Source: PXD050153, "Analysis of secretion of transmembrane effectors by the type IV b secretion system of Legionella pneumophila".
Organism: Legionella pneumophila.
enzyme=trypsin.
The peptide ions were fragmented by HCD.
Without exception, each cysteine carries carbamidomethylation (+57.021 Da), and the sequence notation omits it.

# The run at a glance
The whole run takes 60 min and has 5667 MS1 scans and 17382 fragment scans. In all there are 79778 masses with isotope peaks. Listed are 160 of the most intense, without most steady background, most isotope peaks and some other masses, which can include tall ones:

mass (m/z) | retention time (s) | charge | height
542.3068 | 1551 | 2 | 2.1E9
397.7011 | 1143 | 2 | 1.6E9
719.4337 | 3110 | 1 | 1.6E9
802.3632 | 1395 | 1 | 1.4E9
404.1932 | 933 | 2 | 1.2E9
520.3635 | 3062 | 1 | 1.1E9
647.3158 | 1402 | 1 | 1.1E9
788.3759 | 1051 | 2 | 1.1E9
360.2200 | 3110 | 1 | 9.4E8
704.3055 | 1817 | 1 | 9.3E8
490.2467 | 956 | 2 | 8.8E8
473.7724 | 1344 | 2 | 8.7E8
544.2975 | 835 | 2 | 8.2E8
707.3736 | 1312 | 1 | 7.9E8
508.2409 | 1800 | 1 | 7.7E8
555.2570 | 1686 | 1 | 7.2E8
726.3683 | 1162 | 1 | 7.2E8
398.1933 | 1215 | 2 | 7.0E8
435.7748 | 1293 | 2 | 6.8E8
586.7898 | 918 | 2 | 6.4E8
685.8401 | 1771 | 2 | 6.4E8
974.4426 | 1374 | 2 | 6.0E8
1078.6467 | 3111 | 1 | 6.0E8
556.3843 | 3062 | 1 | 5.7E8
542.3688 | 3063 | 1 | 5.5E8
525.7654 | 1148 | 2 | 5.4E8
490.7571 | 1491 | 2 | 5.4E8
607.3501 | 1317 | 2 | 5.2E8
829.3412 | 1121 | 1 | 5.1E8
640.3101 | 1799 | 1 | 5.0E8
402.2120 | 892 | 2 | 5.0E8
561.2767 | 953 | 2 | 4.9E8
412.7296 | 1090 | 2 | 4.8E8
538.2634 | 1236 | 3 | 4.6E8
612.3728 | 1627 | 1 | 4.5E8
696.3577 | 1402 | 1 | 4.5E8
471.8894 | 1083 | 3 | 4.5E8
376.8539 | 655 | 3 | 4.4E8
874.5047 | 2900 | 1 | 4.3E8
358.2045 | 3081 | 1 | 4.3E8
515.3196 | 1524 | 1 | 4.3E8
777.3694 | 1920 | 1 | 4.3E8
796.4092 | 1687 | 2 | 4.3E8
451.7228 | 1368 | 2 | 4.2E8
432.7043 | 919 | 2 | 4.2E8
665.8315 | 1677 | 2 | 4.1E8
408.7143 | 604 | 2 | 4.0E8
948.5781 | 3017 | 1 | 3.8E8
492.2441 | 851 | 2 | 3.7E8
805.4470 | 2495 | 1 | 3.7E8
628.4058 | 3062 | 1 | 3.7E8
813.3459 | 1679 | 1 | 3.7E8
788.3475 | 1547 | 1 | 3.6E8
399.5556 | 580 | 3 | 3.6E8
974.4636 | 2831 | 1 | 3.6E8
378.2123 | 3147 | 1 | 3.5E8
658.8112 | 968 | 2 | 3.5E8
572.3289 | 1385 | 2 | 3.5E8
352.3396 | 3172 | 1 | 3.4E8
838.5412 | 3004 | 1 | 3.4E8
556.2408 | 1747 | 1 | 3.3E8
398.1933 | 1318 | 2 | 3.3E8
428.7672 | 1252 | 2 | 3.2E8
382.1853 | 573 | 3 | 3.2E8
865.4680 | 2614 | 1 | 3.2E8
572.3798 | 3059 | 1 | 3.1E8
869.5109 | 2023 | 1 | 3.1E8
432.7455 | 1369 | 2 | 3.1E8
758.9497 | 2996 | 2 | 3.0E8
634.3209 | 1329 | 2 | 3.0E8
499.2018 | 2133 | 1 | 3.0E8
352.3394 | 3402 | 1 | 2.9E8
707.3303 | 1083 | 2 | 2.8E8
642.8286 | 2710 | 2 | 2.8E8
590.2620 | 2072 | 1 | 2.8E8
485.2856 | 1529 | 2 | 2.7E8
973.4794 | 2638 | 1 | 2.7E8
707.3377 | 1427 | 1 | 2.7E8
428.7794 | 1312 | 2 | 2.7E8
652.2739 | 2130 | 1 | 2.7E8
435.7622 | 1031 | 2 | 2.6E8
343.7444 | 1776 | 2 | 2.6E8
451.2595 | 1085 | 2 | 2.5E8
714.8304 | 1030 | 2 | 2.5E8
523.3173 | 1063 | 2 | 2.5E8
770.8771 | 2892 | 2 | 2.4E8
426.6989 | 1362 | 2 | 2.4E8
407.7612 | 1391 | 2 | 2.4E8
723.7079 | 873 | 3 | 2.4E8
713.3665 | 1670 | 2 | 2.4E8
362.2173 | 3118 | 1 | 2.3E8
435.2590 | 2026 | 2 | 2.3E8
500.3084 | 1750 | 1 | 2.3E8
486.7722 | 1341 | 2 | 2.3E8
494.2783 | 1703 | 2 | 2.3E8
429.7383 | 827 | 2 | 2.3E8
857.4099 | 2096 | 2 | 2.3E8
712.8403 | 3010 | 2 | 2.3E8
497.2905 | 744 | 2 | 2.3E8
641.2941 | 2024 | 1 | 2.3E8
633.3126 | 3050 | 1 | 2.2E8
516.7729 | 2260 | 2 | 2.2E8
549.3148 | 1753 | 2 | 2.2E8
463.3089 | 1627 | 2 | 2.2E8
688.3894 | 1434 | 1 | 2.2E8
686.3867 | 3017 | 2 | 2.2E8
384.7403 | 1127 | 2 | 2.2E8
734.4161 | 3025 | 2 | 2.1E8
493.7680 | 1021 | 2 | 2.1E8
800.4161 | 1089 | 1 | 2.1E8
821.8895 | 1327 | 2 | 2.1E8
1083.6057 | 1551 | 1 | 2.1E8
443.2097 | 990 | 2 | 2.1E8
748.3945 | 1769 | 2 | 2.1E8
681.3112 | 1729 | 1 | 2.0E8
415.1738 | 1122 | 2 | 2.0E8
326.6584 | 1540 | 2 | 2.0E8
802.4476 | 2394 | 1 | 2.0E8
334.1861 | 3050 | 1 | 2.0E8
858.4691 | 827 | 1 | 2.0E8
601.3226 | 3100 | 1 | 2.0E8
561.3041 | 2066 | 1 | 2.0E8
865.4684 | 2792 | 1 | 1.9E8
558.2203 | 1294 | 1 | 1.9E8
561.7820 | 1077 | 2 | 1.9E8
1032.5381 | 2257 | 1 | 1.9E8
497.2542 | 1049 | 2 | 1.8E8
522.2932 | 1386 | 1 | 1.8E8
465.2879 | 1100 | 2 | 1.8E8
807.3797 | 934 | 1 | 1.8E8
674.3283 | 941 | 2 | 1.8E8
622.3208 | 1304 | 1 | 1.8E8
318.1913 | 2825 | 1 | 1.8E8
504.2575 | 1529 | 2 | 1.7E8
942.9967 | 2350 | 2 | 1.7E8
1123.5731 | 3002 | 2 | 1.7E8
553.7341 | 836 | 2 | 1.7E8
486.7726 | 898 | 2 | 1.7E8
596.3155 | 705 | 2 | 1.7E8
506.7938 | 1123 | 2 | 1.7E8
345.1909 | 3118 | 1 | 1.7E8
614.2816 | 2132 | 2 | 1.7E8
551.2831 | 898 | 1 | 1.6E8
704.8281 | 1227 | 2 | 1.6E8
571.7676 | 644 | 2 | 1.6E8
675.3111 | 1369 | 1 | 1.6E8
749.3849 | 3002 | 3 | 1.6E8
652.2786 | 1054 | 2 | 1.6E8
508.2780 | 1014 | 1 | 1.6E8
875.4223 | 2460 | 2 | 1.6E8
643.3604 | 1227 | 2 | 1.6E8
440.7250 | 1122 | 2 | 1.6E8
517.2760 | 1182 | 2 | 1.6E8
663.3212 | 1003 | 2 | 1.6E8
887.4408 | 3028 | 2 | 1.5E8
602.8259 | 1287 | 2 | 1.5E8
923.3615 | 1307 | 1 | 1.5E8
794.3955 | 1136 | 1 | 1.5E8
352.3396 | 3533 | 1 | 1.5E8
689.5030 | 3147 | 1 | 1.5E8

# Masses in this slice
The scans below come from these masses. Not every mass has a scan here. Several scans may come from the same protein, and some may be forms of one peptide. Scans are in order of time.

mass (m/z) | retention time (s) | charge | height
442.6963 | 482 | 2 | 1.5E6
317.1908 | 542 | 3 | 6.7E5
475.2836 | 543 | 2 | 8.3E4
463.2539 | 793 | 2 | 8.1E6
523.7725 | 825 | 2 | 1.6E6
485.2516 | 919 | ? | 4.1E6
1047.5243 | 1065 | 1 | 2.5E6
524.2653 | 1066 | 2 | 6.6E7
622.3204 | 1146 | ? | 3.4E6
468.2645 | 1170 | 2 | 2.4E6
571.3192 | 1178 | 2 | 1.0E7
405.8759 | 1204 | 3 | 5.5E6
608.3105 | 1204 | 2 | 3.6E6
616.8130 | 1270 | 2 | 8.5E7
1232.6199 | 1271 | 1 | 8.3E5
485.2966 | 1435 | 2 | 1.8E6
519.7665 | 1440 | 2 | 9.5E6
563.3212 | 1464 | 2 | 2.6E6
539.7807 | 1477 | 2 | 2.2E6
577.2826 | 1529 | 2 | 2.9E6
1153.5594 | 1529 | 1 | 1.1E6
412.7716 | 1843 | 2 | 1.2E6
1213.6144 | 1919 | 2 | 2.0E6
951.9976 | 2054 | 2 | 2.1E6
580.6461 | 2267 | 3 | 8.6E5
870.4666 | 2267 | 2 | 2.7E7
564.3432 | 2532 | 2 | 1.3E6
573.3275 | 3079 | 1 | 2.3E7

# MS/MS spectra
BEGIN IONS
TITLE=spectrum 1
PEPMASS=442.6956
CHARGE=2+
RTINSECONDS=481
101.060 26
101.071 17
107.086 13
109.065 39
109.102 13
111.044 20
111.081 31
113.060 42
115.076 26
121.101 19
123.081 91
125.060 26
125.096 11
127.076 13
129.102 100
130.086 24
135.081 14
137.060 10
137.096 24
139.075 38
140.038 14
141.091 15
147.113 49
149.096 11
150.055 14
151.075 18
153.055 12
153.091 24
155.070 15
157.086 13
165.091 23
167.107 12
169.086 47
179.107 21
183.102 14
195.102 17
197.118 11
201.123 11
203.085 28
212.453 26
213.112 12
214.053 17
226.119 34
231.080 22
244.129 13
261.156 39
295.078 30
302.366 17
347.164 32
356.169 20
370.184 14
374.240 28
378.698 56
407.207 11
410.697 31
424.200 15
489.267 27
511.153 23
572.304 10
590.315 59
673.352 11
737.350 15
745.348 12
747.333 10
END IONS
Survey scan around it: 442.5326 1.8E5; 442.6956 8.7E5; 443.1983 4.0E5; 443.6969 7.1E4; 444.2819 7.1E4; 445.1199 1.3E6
Peak identities: 129.102: y1-H2O; 590.315: y5; 147.113: y1; 261.156: y2; 410.697: parent-CH4SO²⁺; 295.078: b2; 374.240: y3; 489.267: y4; 130.086: y1-NH3; 511.153: b4; 231.080: b2-CH4SO; 737.350: y6; 244.129: y2-NH3; 673.352: y6-CH4SO; 572.304: y5-H2O
Peptide candidates:
#1 M(+15.99)M(+15.99)TDLNK (prob. 0.99)

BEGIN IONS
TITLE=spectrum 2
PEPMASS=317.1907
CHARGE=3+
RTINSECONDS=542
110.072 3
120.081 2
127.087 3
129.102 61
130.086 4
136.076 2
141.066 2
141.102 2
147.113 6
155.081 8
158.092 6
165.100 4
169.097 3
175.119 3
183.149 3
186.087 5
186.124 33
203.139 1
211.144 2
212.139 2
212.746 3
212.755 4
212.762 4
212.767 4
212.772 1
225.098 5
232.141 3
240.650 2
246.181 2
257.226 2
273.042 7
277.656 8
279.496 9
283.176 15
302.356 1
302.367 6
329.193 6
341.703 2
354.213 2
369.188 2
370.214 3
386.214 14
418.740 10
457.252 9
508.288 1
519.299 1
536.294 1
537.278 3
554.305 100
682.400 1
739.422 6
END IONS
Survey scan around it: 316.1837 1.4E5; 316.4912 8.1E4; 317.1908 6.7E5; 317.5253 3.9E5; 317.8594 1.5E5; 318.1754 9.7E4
Peak identities: 554.305: y6; 186.124: int(GK); 283.176: int(PGK); 386.214: y4; 418.740: y9²⁺; 279.496: y9³⁺; 457.252: y5; 277.656: y6²⁺; 155.081: int(PG); 329.193: y3; 158.092: y1-NH3; 739.422: y8; 165.100: y3²⁺; 127.087: int(PG-CO); 232.141: y2; 175.119: y1; 169.097: int(PA); 537.278: y6-NH3; 183.149: a2; 370.214: y8²⁺; 141.102: int(PA-CO); 341.703: y7²⁺; 354.213: int(GKPA); 369.188: y4-NH3; 211.144: b2; 682.400: y7; 508.288: int(PGKPAG)
Peptide candidates:
#1 LPGKPAGPGR (prob. 0.99)

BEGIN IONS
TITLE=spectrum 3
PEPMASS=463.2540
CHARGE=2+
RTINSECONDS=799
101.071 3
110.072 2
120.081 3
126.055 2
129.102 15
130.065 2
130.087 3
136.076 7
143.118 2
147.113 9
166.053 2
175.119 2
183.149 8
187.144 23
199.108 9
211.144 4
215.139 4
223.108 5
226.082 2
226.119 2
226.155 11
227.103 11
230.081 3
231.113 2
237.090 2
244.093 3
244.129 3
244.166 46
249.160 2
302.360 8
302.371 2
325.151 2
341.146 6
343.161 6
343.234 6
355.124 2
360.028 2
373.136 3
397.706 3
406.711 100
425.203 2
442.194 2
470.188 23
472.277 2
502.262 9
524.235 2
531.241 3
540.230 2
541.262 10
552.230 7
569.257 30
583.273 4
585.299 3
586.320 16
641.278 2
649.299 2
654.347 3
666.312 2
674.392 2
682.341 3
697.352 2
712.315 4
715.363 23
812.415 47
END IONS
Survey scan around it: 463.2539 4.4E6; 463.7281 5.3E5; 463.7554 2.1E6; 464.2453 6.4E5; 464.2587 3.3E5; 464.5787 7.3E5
Peak identities: 406.711: y7²⁺; 812.415: y7; 244.166: y2; 569.257: int(PENEV); 715.363: y6; 470.188: int(PENE); 586.320: y5; 129.102: y1-H2O; 226.155: y2-H2O; 227.103: int(PE); 147.113: y1; 199.108: int(PE-CO); 183.149: a2; 343.161: int(NEV); 341.146: int(PEN); 343.234: y3; 583.273: b5; 211.144: b2; 244.093: int(EN); 373.136: int(ENE); 682.341: b6; 130.087: y1-NH3; 654.347: a6; 397.706: y7-H2O²⁺; 666.312: int(PENEVP); 355.124: int(ENE-H2O); 697.352: y6-H2O; 325.151: int(NEV-H2O); 472.277: y4; 226.082: int(EN-H2O)
Peptide candidates:
#1 IPENEVPK (prob. 0.99)

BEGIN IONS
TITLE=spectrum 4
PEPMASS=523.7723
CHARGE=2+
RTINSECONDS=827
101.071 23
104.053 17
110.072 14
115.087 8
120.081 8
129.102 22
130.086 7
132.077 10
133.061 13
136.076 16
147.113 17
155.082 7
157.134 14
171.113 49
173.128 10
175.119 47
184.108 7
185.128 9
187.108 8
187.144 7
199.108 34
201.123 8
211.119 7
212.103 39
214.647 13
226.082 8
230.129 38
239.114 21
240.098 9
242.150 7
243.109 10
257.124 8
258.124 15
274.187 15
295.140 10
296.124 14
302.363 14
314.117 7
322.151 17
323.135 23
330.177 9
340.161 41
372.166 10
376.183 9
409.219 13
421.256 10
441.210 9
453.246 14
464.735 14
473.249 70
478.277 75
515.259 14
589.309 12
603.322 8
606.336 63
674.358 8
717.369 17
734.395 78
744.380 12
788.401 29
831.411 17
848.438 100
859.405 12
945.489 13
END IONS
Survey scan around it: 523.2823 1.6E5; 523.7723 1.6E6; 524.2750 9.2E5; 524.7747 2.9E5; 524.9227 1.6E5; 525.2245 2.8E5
Peak identities: 848.438: y7; 734.395: y6; 478.277: y4; 473.249: y8²⁺; 606.336: y5; 171.113: a2; 175.119: y1; 340.161: int(PNQ); 212.103: int(PN); 199.108: b2; 101.071: immonium Q; 717.369: y6-NH3; 831.411: y7-NH3; 274.187: y2; 515.259: parent-NH3²⁺; 296.124: b3-NH3; 464.735: y8-NH3²⁺; 945.489: y8; 589.309: y5-NH3; 243.109: int(NQ); 421.256: y3; 295.140: b3-H2O; 441.210: b4; 257.124: int(QQ); 120.081: immonium F; 184.108: int(PN-CO)
Peptide candidates:
#1 TPNQQGFVR (prob. 0.99)

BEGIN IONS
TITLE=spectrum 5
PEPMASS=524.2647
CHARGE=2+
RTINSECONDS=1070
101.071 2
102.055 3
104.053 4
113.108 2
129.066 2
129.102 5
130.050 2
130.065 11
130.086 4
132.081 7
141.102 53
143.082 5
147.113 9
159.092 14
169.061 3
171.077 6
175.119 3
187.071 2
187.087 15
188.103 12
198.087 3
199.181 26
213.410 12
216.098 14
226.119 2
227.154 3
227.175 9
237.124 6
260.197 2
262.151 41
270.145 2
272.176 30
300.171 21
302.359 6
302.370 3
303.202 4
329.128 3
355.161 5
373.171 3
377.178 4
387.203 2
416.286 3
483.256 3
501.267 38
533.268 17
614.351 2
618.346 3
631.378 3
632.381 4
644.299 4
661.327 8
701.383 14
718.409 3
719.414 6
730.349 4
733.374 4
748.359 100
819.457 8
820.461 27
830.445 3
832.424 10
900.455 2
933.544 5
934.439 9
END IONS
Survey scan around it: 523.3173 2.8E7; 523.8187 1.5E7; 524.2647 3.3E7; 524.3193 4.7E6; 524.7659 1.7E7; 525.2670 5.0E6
Peak identities: 748.359: y7; 262.151: y2; 272.176: a2; 300.171: b2; 533.268: y5; 159.092: immonium W; 216.098: int(SQ); 188.103: int(SQ-CO); 934.439: y8; 661.327: y6; 377.178: y3; 730.349: y7-H2O; 644.299: y6-NH3; 198.087: int(SQ-H2O); 175.119: y1; 387.203: b3; 101.071: immonium Q
Peptide candidates:
#1 LWSQGVDSR (prob. 0.99)

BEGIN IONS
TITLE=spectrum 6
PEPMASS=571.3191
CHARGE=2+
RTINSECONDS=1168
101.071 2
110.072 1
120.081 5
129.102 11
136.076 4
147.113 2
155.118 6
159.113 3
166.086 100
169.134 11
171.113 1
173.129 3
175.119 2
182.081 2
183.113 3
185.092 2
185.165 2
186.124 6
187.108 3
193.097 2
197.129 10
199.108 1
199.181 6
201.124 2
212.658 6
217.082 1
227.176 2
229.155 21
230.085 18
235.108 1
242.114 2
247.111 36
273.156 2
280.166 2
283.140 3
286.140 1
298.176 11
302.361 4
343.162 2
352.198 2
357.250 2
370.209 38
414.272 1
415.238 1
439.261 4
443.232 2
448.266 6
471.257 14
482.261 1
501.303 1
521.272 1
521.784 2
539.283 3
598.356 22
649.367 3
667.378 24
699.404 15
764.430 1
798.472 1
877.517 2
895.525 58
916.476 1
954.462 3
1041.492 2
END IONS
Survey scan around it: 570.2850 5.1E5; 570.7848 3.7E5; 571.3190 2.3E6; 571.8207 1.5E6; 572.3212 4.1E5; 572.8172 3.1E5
Peak identities: 895.525: y9; 370.209: int(PSGK); 247.111: b2; 598.356: y6; 229.155: y2; 699.404: y7; 298.176: int(PVT); 448.266: y9²⁺; 439.261: y9-H2O²⁺; 183.113: b2-CH4SO; 539.283: int(PVTPSG); 273.156: int(SGK); 877.517: y9-H2O; 242.114: int(PSG); 443.232: b4; 280.166: b3-CH4SO; 521.784: y10²⁺; 357.250: y3; 343.162: int(TPSG); 415.238: a4; 501.303: y5; 798.472: y8; 286.140: int(TPS); 414.272: y4; 482.261: int(PVTPS)
Peptide candidates:
#1 VM(+15.99)PVTPSGKPL (prob. 0.99)

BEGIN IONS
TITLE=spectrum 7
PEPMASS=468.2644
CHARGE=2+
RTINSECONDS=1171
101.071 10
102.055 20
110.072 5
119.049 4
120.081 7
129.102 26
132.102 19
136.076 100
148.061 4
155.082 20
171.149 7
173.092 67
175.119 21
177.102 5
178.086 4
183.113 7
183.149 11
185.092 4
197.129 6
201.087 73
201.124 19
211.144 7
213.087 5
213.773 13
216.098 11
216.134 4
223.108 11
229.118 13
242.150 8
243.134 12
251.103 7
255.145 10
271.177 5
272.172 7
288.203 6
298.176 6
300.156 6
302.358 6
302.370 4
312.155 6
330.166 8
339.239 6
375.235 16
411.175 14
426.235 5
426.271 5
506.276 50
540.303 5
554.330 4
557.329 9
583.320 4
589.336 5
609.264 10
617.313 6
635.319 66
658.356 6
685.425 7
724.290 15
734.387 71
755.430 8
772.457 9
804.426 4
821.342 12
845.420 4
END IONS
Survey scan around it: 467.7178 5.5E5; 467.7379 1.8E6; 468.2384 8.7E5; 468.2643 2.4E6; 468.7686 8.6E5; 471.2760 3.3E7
Peak identities: 136.076: immonium Y; 132.102: y1; 243.134: y2-NH3; 223.108: a2; 101.071: immonium Q; 557.329: y5; 772.457: y7; 330.166: y3-NH3; 755.430: y7-NH3; 242.150: y2-H2O; 685.425: y6; 251.103: b2; 339.239: int(KPI); 298.176: int(PIS); 658.356: b6-H2O; 426.235: int(PISQ); 426.271: int(SKPI); 540.303: y5-NH3; 589.336: b5; 804.426: b7
Peptide candidates:
#1 YSKPISQL (prob. 0.85)

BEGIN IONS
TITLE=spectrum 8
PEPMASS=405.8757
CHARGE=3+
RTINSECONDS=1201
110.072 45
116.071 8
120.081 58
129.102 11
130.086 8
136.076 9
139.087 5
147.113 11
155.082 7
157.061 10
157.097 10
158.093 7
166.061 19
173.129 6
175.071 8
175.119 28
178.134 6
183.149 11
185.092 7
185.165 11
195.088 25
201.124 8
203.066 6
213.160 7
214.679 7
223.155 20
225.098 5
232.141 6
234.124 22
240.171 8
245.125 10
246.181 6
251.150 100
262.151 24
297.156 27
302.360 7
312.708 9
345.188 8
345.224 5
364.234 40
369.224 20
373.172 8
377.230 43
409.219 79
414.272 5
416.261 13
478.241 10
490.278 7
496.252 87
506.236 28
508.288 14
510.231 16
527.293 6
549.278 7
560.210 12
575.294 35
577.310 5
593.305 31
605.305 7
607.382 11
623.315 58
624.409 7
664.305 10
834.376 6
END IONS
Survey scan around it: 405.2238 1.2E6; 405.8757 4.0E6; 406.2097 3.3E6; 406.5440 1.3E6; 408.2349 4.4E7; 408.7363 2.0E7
Peak identities: 251.150: b2; 496.252: y4; 409.219: y3; 623.315: b6; 120.081: immonium F; 110.072: immonium H; 364.234: b3; 575.294: y5-H2O; 593.305: y5; 175.119: y1; 297.156: y5²⁺; 262.151: y2; 223.155: a2; 508.288: b5; 245.125: y2-NH3; 157.097: int(PS-CO); 478.241: y4-H2O; 373.172: int(LSGD); 201.124: int(LS); 185.092: int(PS); 490.278: b5-H2O; 605.305: b6-H2O; 158.093: y1-NH3; 834.376: y8-H2O; 173.129: int(LS-CO)
Peptide candidates:
#1 LHLSGDPSFSR (prob. 0.99)

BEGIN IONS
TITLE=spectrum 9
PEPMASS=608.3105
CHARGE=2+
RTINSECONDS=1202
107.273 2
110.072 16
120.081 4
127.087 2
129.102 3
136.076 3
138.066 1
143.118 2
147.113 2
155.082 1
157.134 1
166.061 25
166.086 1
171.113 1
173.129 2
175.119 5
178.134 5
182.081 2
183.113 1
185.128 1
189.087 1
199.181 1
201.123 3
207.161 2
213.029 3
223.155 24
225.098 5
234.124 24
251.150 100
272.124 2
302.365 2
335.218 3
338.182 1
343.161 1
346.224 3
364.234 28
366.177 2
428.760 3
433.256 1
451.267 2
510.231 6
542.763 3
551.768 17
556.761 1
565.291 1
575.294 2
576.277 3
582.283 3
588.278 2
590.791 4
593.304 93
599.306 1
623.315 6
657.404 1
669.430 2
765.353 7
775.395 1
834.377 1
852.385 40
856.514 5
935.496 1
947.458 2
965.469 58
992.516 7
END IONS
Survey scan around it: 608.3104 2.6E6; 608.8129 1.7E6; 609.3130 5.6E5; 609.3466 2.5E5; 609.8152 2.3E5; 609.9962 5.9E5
Same neutral mass as scan 8, in a different charge state and at about the same time. Shared peaks include scan 8's b2, b3, b6, y1 and y5.
Peak identities: 251.150: b2; 593.304: y5; 965.469: y9; 852.385: y8; 364.234: b3; 223.155: a2; 551.768: y10²⁺; 110.072: immonium H; 765.353: y7; 623.315: b6; 175.119: y1; 120.081: immonium F; 201.123: int(LS); 542.763: y10-H2O²⁺; 346.224: b3-H2O; 576.277: y5-NH3; 575.294: y5-H2O; 947.458: y9-H2O; 173.129: int(LS-CO); 451.267: b4; 599.306: parent-H2O²⁺; 834.377: y8-H2O; 433.256: b4-H2O; 183.113: int(LS-H2O); 338.182: int(HLS)
Peptide candidates:
#1 LHLSGDPSFSR (prob. 0.99)

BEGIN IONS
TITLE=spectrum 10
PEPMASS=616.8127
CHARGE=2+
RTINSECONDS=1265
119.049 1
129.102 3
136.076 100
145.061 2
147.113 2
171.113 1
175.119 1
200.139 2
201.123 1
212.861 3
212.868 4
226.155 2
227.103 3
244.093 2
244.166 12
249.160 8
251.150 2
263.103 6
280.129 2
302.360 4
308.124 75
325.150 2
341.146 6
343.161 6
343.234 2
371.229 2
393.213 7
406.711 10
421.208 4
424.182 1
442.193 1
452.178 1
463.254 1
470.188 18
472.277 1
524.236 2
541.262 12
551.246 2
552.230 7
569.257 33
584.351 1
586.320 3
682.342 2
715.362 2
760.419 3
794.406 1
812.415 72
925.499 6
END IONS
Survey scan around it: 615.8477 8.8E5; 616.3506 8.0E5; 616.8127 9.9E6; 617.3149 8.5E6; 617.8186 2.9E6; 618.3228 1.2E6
Relative to scan 3, this peptide measures about 307.12 Da heavier. Shared peaks include that scan's y1, y2, y3, y4, y5, y6, y7 and y7²⁺.
Peak identities: 136.076: immonium Y; 308.124: b3; 812.415: y7; 569.257: int(PENEV); 470.188: int(PENE); 244.166: y2; 406.711: y7²⁺; 393.213: a4; 341.146: int(PEN); 925.499: y8; 343.161: int(NEV); 421.208: b4; 129.102: y1-H2O; 227.103: int(PE); 586.320: y5; 343.234: y3; 715.362: y6; 145.061: b2; 244.093: int(EN); 325.150: int(NEV-H2O); 226.155: y2-H2O; 147.113: y1; 280.129: a3; 794.406: y7-H2O; 472.277: y4; 463.254: y8²⁺
Peptide candidates:
#1 SGYIPENEVPK (prob. 0.99)

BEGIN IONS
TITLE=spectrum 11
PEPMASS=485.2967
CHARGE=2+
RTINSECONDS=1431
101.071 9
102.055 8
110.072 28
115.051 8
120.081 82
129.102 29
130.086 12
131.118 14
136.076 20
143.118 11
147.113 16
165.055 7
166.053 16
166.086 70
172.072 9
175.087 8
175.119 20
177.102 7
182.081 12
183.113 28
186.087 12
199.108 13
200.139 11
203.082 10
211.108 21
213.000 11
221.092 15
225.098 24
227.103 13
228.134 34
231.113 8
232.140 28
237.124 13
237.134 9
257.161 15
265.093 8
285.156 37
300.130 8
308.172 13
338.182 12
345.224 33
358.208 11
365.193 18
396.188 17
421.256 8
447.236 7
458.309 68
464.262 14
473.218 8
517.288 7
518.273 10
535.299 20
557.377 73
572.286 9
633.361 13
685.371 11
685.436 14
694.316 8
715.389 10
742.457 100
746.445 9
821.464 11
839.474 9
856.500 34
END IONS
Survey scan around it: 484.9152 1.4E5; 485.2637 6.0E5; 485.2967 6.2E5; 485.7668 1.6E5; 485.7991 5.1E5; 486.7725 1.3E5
Peak identities: 742.457: y7; 557.377: y5; 458.309: y4; 285.156: b3; 856.500: y8; 228.134: b2; 345.224: y3; 232.140: y2; 211.108: b2-NH3; 175.119: y1; 396.188: b4-NH3; 257.161: a3; 685.436: y6; 186.087: int(GQ); 200.139: a2; 101.071: immonium Q; 839.474: y8-NH3; 172.072: int(NG); 300.130: int(NGQ)
Peptide candidates:
#1 LNGQVLLGR (prob. 0.99)

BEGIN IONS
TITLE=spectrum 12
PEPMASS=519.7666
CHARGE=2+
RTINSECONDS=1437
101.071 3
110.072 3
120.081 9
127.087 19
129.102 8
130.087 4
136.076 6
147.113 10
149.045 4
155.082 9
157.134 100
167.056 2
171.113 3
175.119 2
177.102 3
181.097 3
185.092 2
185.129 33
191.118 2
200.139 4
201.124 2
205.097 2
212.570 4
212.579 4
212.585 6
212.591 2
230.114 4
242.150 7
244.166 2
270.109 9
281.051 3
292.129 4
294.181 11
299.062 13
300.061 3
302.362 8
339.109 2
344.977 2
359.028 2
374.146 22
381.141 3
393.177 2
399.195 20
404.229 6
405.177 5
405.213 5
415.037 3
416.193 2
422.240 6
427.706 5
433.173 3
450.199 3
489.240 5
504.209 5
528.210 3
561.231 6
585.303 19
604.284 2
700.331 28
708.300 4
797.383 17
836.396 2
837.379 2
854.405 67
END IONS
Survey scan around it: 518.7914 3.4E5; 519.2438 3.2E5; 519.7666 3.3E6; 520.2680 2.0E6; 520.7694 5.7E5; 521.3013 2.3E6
Peak identities: 157.134: a2; 854.405: y7; 185.129: b2; 700.331: y5; 399.195: y6²⁺; 585.303: y4; 127.087: int(GP-CO); 797.383: y6; 294.181: y2; 147.113: y1; 120.081: immonium F; 270.109: int(GPD); 155.082: int(GP); 129.102: y1-H2O; 242.150: b3; 422.240: y3; 136.076: immonium Y; 404.229: y3-H2O; 405.213: y3-NH3; 427.706: y7²⁺; 504.209: int(PDYQ); 292.129: int(YQ); 130.087: y1-NH3; 433.173: int(GPDY); 101.071: immonium Q; 171.113: int(LG); 836.396: y7-H2O; 837.379: y7-NH3
Peptide candidates:
#1 ALGPDYQFK (prob. 0.99)

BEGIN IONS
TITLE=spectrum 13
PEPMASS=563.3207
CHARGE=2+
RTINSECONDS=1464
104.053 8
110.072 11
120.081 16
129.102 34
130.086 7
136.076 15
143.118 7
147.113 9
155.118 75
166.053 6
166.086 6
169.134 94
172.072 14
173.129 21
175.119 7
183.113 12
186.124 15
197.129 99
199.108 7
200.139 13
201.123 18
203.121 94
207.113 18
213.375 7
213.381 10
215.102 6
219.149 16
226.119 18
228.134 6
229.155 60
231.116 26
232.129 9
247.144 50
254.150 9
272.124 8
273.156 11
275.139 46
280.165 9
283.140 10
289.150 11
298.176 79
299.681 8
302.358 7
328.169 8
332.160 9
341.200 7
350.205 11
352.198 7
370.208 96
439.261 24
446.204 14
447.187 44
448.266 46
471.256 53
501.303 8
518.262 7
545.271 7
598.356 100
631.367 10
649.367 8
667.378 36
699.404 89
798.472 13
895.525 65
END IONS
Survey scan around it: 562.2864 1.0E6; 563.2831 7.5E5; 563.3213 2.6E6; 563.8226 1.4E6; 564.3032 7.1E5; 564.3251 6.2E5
Against scan 6, the neutral mass is about 16.00 Da lighter. Recurring here: that scan's y2, y5, y6, y7, y8, y9 and y9²⁺. Moved by the same mass: scan 6's b2 to 231.116.
Peak identities: 598.356: y6; 370.208: int(PSGK); 203.121: a2; 699.404: y7; 298.176: int(PVT); 895.525: y9; 229.155: y2; 448.266: y9²⁺; 231.116: b2; 439.261: y9-H2O²⁺; 798.472: y8; 350.205: y7²⁺; 273.156: int(SGK); 280.165: int(PVT-H2O); 104.053: immonium M; 501.303: y5; 299.681: y6²⁺; 328.169: b3; 341.200: y7-H2O²⁺
Peptide candidates:
#1 VMPVTPSGKPL (prob. 0.99)

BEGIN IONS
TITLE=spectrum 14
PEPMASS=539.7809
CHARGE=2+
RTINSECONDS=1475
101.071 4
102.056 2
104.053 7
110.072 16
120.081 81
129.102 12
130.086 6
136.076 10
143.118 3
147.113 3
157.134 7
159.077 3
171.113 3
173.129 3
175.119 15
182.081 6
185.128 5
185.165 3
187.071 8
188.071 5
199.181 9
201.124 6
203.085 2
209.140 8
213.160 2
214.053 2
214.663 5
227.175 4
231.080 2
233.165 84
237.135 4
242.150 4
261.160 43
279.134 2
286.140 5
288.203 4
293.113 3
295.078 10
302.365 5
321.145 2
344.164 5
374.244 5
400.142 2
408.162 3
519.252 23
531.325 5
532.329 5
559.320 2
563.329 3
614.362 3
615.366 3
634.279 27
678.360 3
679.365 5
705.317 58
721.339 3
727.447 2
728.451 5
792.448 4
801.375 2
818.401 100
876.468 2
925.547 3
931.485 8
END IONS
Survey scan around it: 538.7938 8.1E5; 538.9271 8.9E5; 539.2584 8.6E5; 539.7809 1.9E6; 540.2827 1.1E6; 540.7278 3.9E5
Peak identities: 818.401: y7; 233.165: a2; 120.081: immonium F; 705.317: y6; 261.160: b2; 634.279: y5; 519.252: y4; 175.119: y1; 199.181: int(LL-CO); 187.071: int(AD); 931.485: y8; 157.134: int(LA-CO); 185.128: int(LA); 374.244: b3; 227.175: int(LL); 159.077: int(AD-CO); 102.056: immonium E; 801.375: y7-NH3
Peptide candidates:
#1 FLLADNTER (prob. 0.99)

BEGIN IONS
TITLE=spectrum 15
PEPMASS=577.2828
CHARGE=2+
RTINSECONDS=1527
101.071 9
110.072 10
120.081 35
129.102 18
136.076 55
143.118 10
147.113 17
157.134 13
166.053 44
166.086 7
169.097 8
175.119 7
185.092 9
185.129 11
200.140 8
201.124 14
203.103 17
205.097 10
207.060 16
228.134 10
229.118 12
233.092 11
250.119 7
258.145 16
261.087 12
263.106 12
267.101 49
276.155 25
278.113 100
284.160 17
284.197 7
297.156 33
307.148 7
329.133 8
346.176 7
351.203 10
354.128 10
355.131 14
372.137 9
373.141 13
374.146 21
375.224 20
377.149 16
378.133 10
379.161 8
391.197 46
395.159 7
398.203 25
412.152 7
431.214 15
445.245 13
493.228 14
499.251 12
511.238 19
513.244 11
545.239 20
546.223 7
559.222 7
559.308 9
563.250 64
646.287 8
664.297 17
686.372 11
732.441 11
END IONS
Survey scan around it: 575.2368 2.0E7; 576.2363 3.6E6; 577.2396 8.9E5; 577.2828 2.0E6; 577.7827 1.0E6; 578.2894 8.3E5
Peak identities: 278.113: b2; 563.250: y5; 136.076: immonium Y; 267.101: y2; 391.197: b3; 166.053: y1; 297.156: int(PAQ); 398.203: int(TPAQ); 545.239: y5-H2O; 203.103: y2-CH4SO; 664.297: y6; 377.149: y3-H2O; 201.124: int(VT); 261.087: b2-NH3; 499.251: y5-CH4SO; 378.133: y3-NH3; 228.134: int(NL); 101.071: immonium Q; 200.140: int(NL-CO); 646.287: y6-H2O; 169.097: int(PA); 250.119: a2; 395.159: y3; 546.223: y5-NH3
Peptide candidates:
#1 YNLVTPAQTM(+15.99) (prob. 0.99)

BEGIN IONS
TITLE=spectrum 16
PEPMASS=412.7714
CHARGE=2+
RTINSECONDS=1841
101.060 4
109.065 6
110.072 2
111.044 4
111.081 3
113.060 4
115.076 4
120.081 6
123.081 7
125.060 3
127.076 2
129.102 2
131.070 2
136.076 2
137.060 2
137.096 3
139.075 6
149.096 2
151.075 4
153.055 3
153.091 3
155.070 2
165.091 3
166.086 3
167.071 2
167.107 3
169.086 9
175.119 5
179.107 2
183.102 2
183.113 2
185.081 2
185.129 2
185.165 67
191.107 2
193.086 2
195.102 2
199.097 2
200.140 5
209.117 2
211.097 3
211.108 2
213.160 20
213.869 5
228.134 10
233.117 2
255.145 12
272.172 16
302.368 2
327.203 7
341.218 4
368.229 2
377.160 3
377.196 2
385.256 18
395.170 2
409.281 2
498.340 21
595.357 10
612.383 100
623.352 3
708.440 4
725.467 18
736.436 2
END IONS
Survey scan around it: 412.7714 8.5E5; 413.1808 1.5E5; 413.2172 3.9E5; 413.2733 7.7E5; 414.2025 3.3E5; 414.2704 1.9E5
Peak identities: 612.383: y5; 185.165: a2; 498.340: y4; 213.160: b2; 725.467: y6; 385.256: y3; 272.172: y2; 255.145: y2-NH3; 228.134: int(LN); 595.357: y5-NH3; 327.203: b3; 175.119: y1; 200.140: int(LN-CO); 708.440: y6-NH3; 341.218: int(LNL); 368.229: y3-NH3
Peptide candidates:
#1 VLNLLPR (prob. 0.99)

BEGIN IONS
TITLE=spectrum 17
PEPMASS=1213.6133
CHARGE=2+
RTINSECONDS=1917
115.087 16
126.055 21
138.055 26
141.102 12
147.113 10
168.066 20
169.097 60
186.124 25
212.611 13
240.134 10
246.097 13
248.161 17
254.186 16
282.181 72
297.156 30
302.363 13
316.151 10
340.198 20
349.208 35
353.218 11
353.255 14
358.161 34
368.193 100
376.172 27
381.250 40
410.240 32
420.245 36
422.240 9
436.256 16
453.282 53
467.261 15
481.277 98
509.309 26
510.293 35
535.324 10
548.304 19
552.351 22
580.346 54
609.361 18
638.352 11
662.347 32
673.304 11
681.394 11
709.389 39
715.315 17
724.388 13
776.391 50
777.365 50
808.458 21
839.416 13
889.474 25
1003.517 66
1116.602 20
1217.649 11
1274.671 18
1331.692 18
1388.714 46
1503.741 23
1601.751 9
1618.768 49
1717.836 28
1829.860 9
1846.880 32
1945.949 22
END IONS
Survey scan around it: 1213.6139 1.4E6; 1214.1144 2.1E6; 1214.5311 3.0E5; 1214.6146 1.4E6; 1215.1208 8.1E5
Peak identities: 368.193: b5; 481.277: b6; 282.181: int(PAI); 1003.517: y9; 169.097: int(AP); 580.346: b7; 453.282: a6; 776.391: y7; 1618.768: y16; 1388.714: y14; 381.250: int(PAIV); 709.389: b8; 420.245: y4; 510.293: int(PAIVE); 349.208: y3; 662.347: y6; 1846.880: y18; 297.156: b4; 1717.836: y17; 889.474: y8; 1503.741: y15; 552.351: a7; 1945.949: y19; 808.458: b9; 1116.602: y10; 340.198: a5; 548.304: y5; 1274.671: y12; 609.361: int(PAIVEV); 1331.692: y13; 248.161: y2; 141.102: int(AP-CO); 353.218: int(APAI); 1217.649: y11; 681.394: a8; 147.113: y1; 240.134: int(APA); 1601.751: y16-NH3; 1829.860: y18-NH3
Peptide candidates:
#1 AGAPAIVEVDDGGGTINLNNQATTK (prob. 0.99)

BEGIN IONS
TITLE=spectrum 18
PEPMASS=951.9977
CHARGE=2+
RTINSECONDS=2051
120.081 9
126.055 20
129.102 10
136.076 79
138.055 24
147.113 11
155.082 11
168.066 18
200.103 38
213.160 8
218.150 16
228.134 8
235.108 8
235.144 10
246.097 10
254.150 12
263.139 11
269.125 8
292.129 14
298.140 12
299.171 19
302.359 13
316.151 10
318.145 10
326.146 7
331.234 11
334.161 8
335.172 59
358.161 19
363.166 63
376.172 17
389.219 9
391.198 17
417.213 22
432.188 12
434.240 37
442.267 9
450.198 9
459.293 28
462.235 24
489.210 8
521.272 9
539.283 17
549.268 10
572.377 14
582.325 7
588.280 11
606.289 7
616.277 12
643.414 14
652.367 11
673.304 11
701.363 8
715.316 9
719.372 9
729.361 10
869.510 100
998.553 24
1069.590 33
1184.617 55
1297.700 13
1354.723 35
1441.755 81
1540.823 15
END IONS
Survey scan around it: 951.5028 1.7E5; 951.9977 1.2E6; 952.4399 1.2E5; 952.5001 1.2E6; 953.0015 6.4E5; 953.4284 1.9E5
Peak identities: 869.510: y8; 1441.755: y14; 136.076: immonium Y; 363.166: b4; 335.172: a4; 1184.617: y11; 200.103: b3; 434.240: a5; 1354.723: y13; 1069.590: y10; 459.293: y4; 998.553: y9; 462.235: b5; 391.198: int(GAYV); 539.283: int(PEAIQ); 218.150: y2; 1540.823: y15; 643.414: y6; 572.377: y5; 292.129: int(GAY); 1297.700: y12; 298.140: int(AEP); 652.367: int(PEAIQI); 588.280: b7-H2O; 263.139: int(YV); 331.234: y3; 147.113: y1; 129.102: y1-H2O; 549.268: b6; 235.144: int(YV-CO); 719.372: b8; 442.267: y4-NH3; 521.272: a6; 235.108: int(AY); 701.363: b8-H2O; 606.289: b7
Peptide candidates:
#1 AGAYVSGLDAEPEAIQIAK (prob. 0.99)

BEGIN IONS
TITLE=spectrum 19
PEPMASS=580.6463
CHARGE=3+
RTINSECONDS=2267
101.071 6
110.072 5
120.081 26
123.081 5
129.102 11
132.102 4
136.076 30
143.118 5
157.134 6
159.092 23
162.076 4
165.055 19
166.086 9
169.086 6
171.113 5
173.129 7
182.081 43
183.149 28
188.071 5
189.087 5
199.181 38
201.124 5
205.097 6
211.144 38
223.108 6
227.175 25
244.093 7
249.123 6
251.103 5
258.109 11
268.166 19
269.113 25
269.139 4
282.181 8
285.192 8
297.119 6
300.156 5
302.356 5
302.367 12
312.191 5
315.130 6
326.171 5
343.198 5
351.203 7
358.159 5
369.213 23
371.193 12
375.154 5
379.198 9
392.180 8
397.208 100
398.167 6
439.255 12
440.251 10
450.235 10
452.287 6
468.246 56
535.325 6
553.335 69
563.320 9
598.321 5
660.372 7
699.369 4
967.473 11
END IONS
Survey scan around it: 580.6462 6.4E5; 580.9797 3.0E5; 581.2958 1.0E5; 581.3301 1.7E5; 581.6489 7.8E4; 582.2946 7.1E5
Peak identities: 182.081: y1; 199.181: a2; 136.076: immonium Y; 120.081: immonium F; 227.175: b2; 269.113: y2; 967.473: y9; 660.372: b6; 101.071: immonium Q; 312.191: int(PIT); 251.103: y2-H2O
Peptide candidates:
#1 IIFTQGLGSDKPITSY (prob. 0.90)

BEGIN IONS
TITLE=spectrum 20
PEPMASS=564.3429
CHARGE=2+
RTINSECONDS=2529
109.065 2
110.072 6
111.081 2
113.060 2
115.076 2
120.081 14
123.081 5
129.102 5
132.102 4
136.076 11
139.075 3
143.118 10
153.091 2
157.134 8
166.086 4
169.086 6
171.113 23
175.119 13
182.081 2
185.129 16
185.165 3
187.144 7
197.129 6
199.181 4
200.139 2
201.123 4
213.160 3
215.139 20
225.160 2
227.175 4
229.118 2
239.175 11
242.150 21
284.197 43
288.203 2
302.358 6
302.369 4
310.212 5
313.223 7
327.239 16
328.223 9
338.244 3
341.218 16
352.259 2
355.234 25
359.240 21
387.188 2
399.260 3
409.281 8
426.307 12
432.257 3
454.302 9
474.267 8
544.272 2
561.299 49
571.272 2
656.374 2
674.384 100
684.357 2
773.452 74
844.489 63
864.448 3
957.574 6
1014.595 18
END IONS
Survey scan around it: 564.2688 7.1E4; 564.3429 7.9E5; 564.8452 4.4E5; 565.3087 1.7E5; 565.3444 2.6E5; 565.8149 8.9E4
Peak identities: 674.384: y6; 773.452: y7; 844.489: y8; 561.299: y5; 284.197: b3; 355.234: b4; 171.113: b2; 359.240: y3; 242.150: int(GLA); 1014.595: y10; 185.129: int(LA); 341.218: int(GLAV); 327.239: a4; 175.119: y1; 426.307: a5; 143.118: a2; 454.302: b5; 474.267: y4; 157.134: int(LA-CO); 957.574: y9; 201.123: int(IS); 185.165: int(VI-CO); 213.160: int(VI); 656.374: y6-H2O; 387.188: int(ISDA); 544.272: y5-NH3; 288.203: y2
Peptide candidates:
#1 LGLAVISDALR (prob. 0.99)

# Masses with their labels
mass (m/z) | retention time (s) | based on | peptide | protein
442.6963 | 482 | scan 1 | M(+15.99)M(+15.99)TDLNK | lphA
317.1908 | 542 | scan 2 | LPGKPAGPGR | dacB
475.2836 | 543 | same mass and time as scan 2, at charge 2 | LPGKPAGPGR | dacB
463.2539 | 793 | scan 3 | IPENEVPK | lphA
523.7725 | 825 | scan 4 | TPNQQGFVR | dacB
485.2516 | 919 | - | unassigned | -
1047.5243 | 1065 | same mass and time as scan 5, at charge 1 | LWSQGVDSR | lphA
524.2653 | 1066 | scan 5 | LWSQGVDSR | lphA
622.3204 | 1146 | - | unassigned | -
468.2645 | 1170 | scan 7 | YSKPISQL | dacB
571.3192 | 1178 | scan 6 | VM(+15.99)PVTPSGKPL | dacB
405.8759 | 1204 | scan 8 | LHLSGDPSFSR | dacB
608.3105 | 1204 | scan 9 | LHLSGDPSFSR | dacB
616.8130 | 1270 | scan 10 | SGYIPENEVPK | lphA
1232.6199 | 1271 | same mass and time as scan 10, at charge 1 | SGYIPENEVPK | lphA
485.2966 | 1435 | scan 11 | LNGQVLLGR | dacB
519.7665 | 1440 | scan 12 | ALGPDYQFK | dacB
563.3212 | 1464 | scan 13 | VMPVTPSGKPL | dacB
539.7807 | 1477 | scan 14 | FLLADNTER | CPBP family intramembrane metalloprotease (A0AAN5PGF9)
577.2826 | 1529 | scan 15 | YNLVTPAQTM(+15.99) | dacB
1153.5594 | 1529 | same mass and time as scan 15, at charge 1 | YNLVTPAQTM(+15.99) | dacB
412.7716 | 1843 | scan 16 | VLNLLPR | ubiG
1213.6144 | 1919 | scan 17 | AGAPAIVEVDDGGGTINLNNQATTK | dacB
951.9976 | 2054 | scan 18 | AGAYVSGLDAEPEAIQIAK | ubiG
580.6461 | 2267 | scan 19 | IIFTQGLGSDKPITSY | lphA
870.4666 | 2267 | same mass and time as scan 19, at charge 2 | IIFTQGLGSDKPITSY | lphA
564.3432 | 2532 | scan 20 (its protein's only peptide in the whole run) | LGLAVISDALR | M42 family metallopeptidase (A0AAN5T0T1) (rests on one peptide)
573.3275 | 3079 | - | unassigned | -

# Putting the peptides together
- Scans 1, 3, 5, 10 and 19: 5 peptides of LphA (DotK) (lphA, O53086). These scans cover residues 30-40, 56-62 and 144-168 of its 189 residues.
- Scans 2, 4, 6, 7, 8, 9, 11, 12, 13, 15 and 17: 9 peptides of D-alanyl-D-alanine carboxypeptidase (dacB, A0A128MI71). These scans cover residues 79-87, 108-118, 189-213, 272-280, 292-299, 363-372, 407-415, 448-457 and 564-574 of its 597 residues.
- Scans 16 and 18: 2 peptides of Ubiquinone biosynthesis O-methyltransferase (ubiG, Q5ZUU3). These scans cover residues 72-90 and 169-175 of its 230 residues.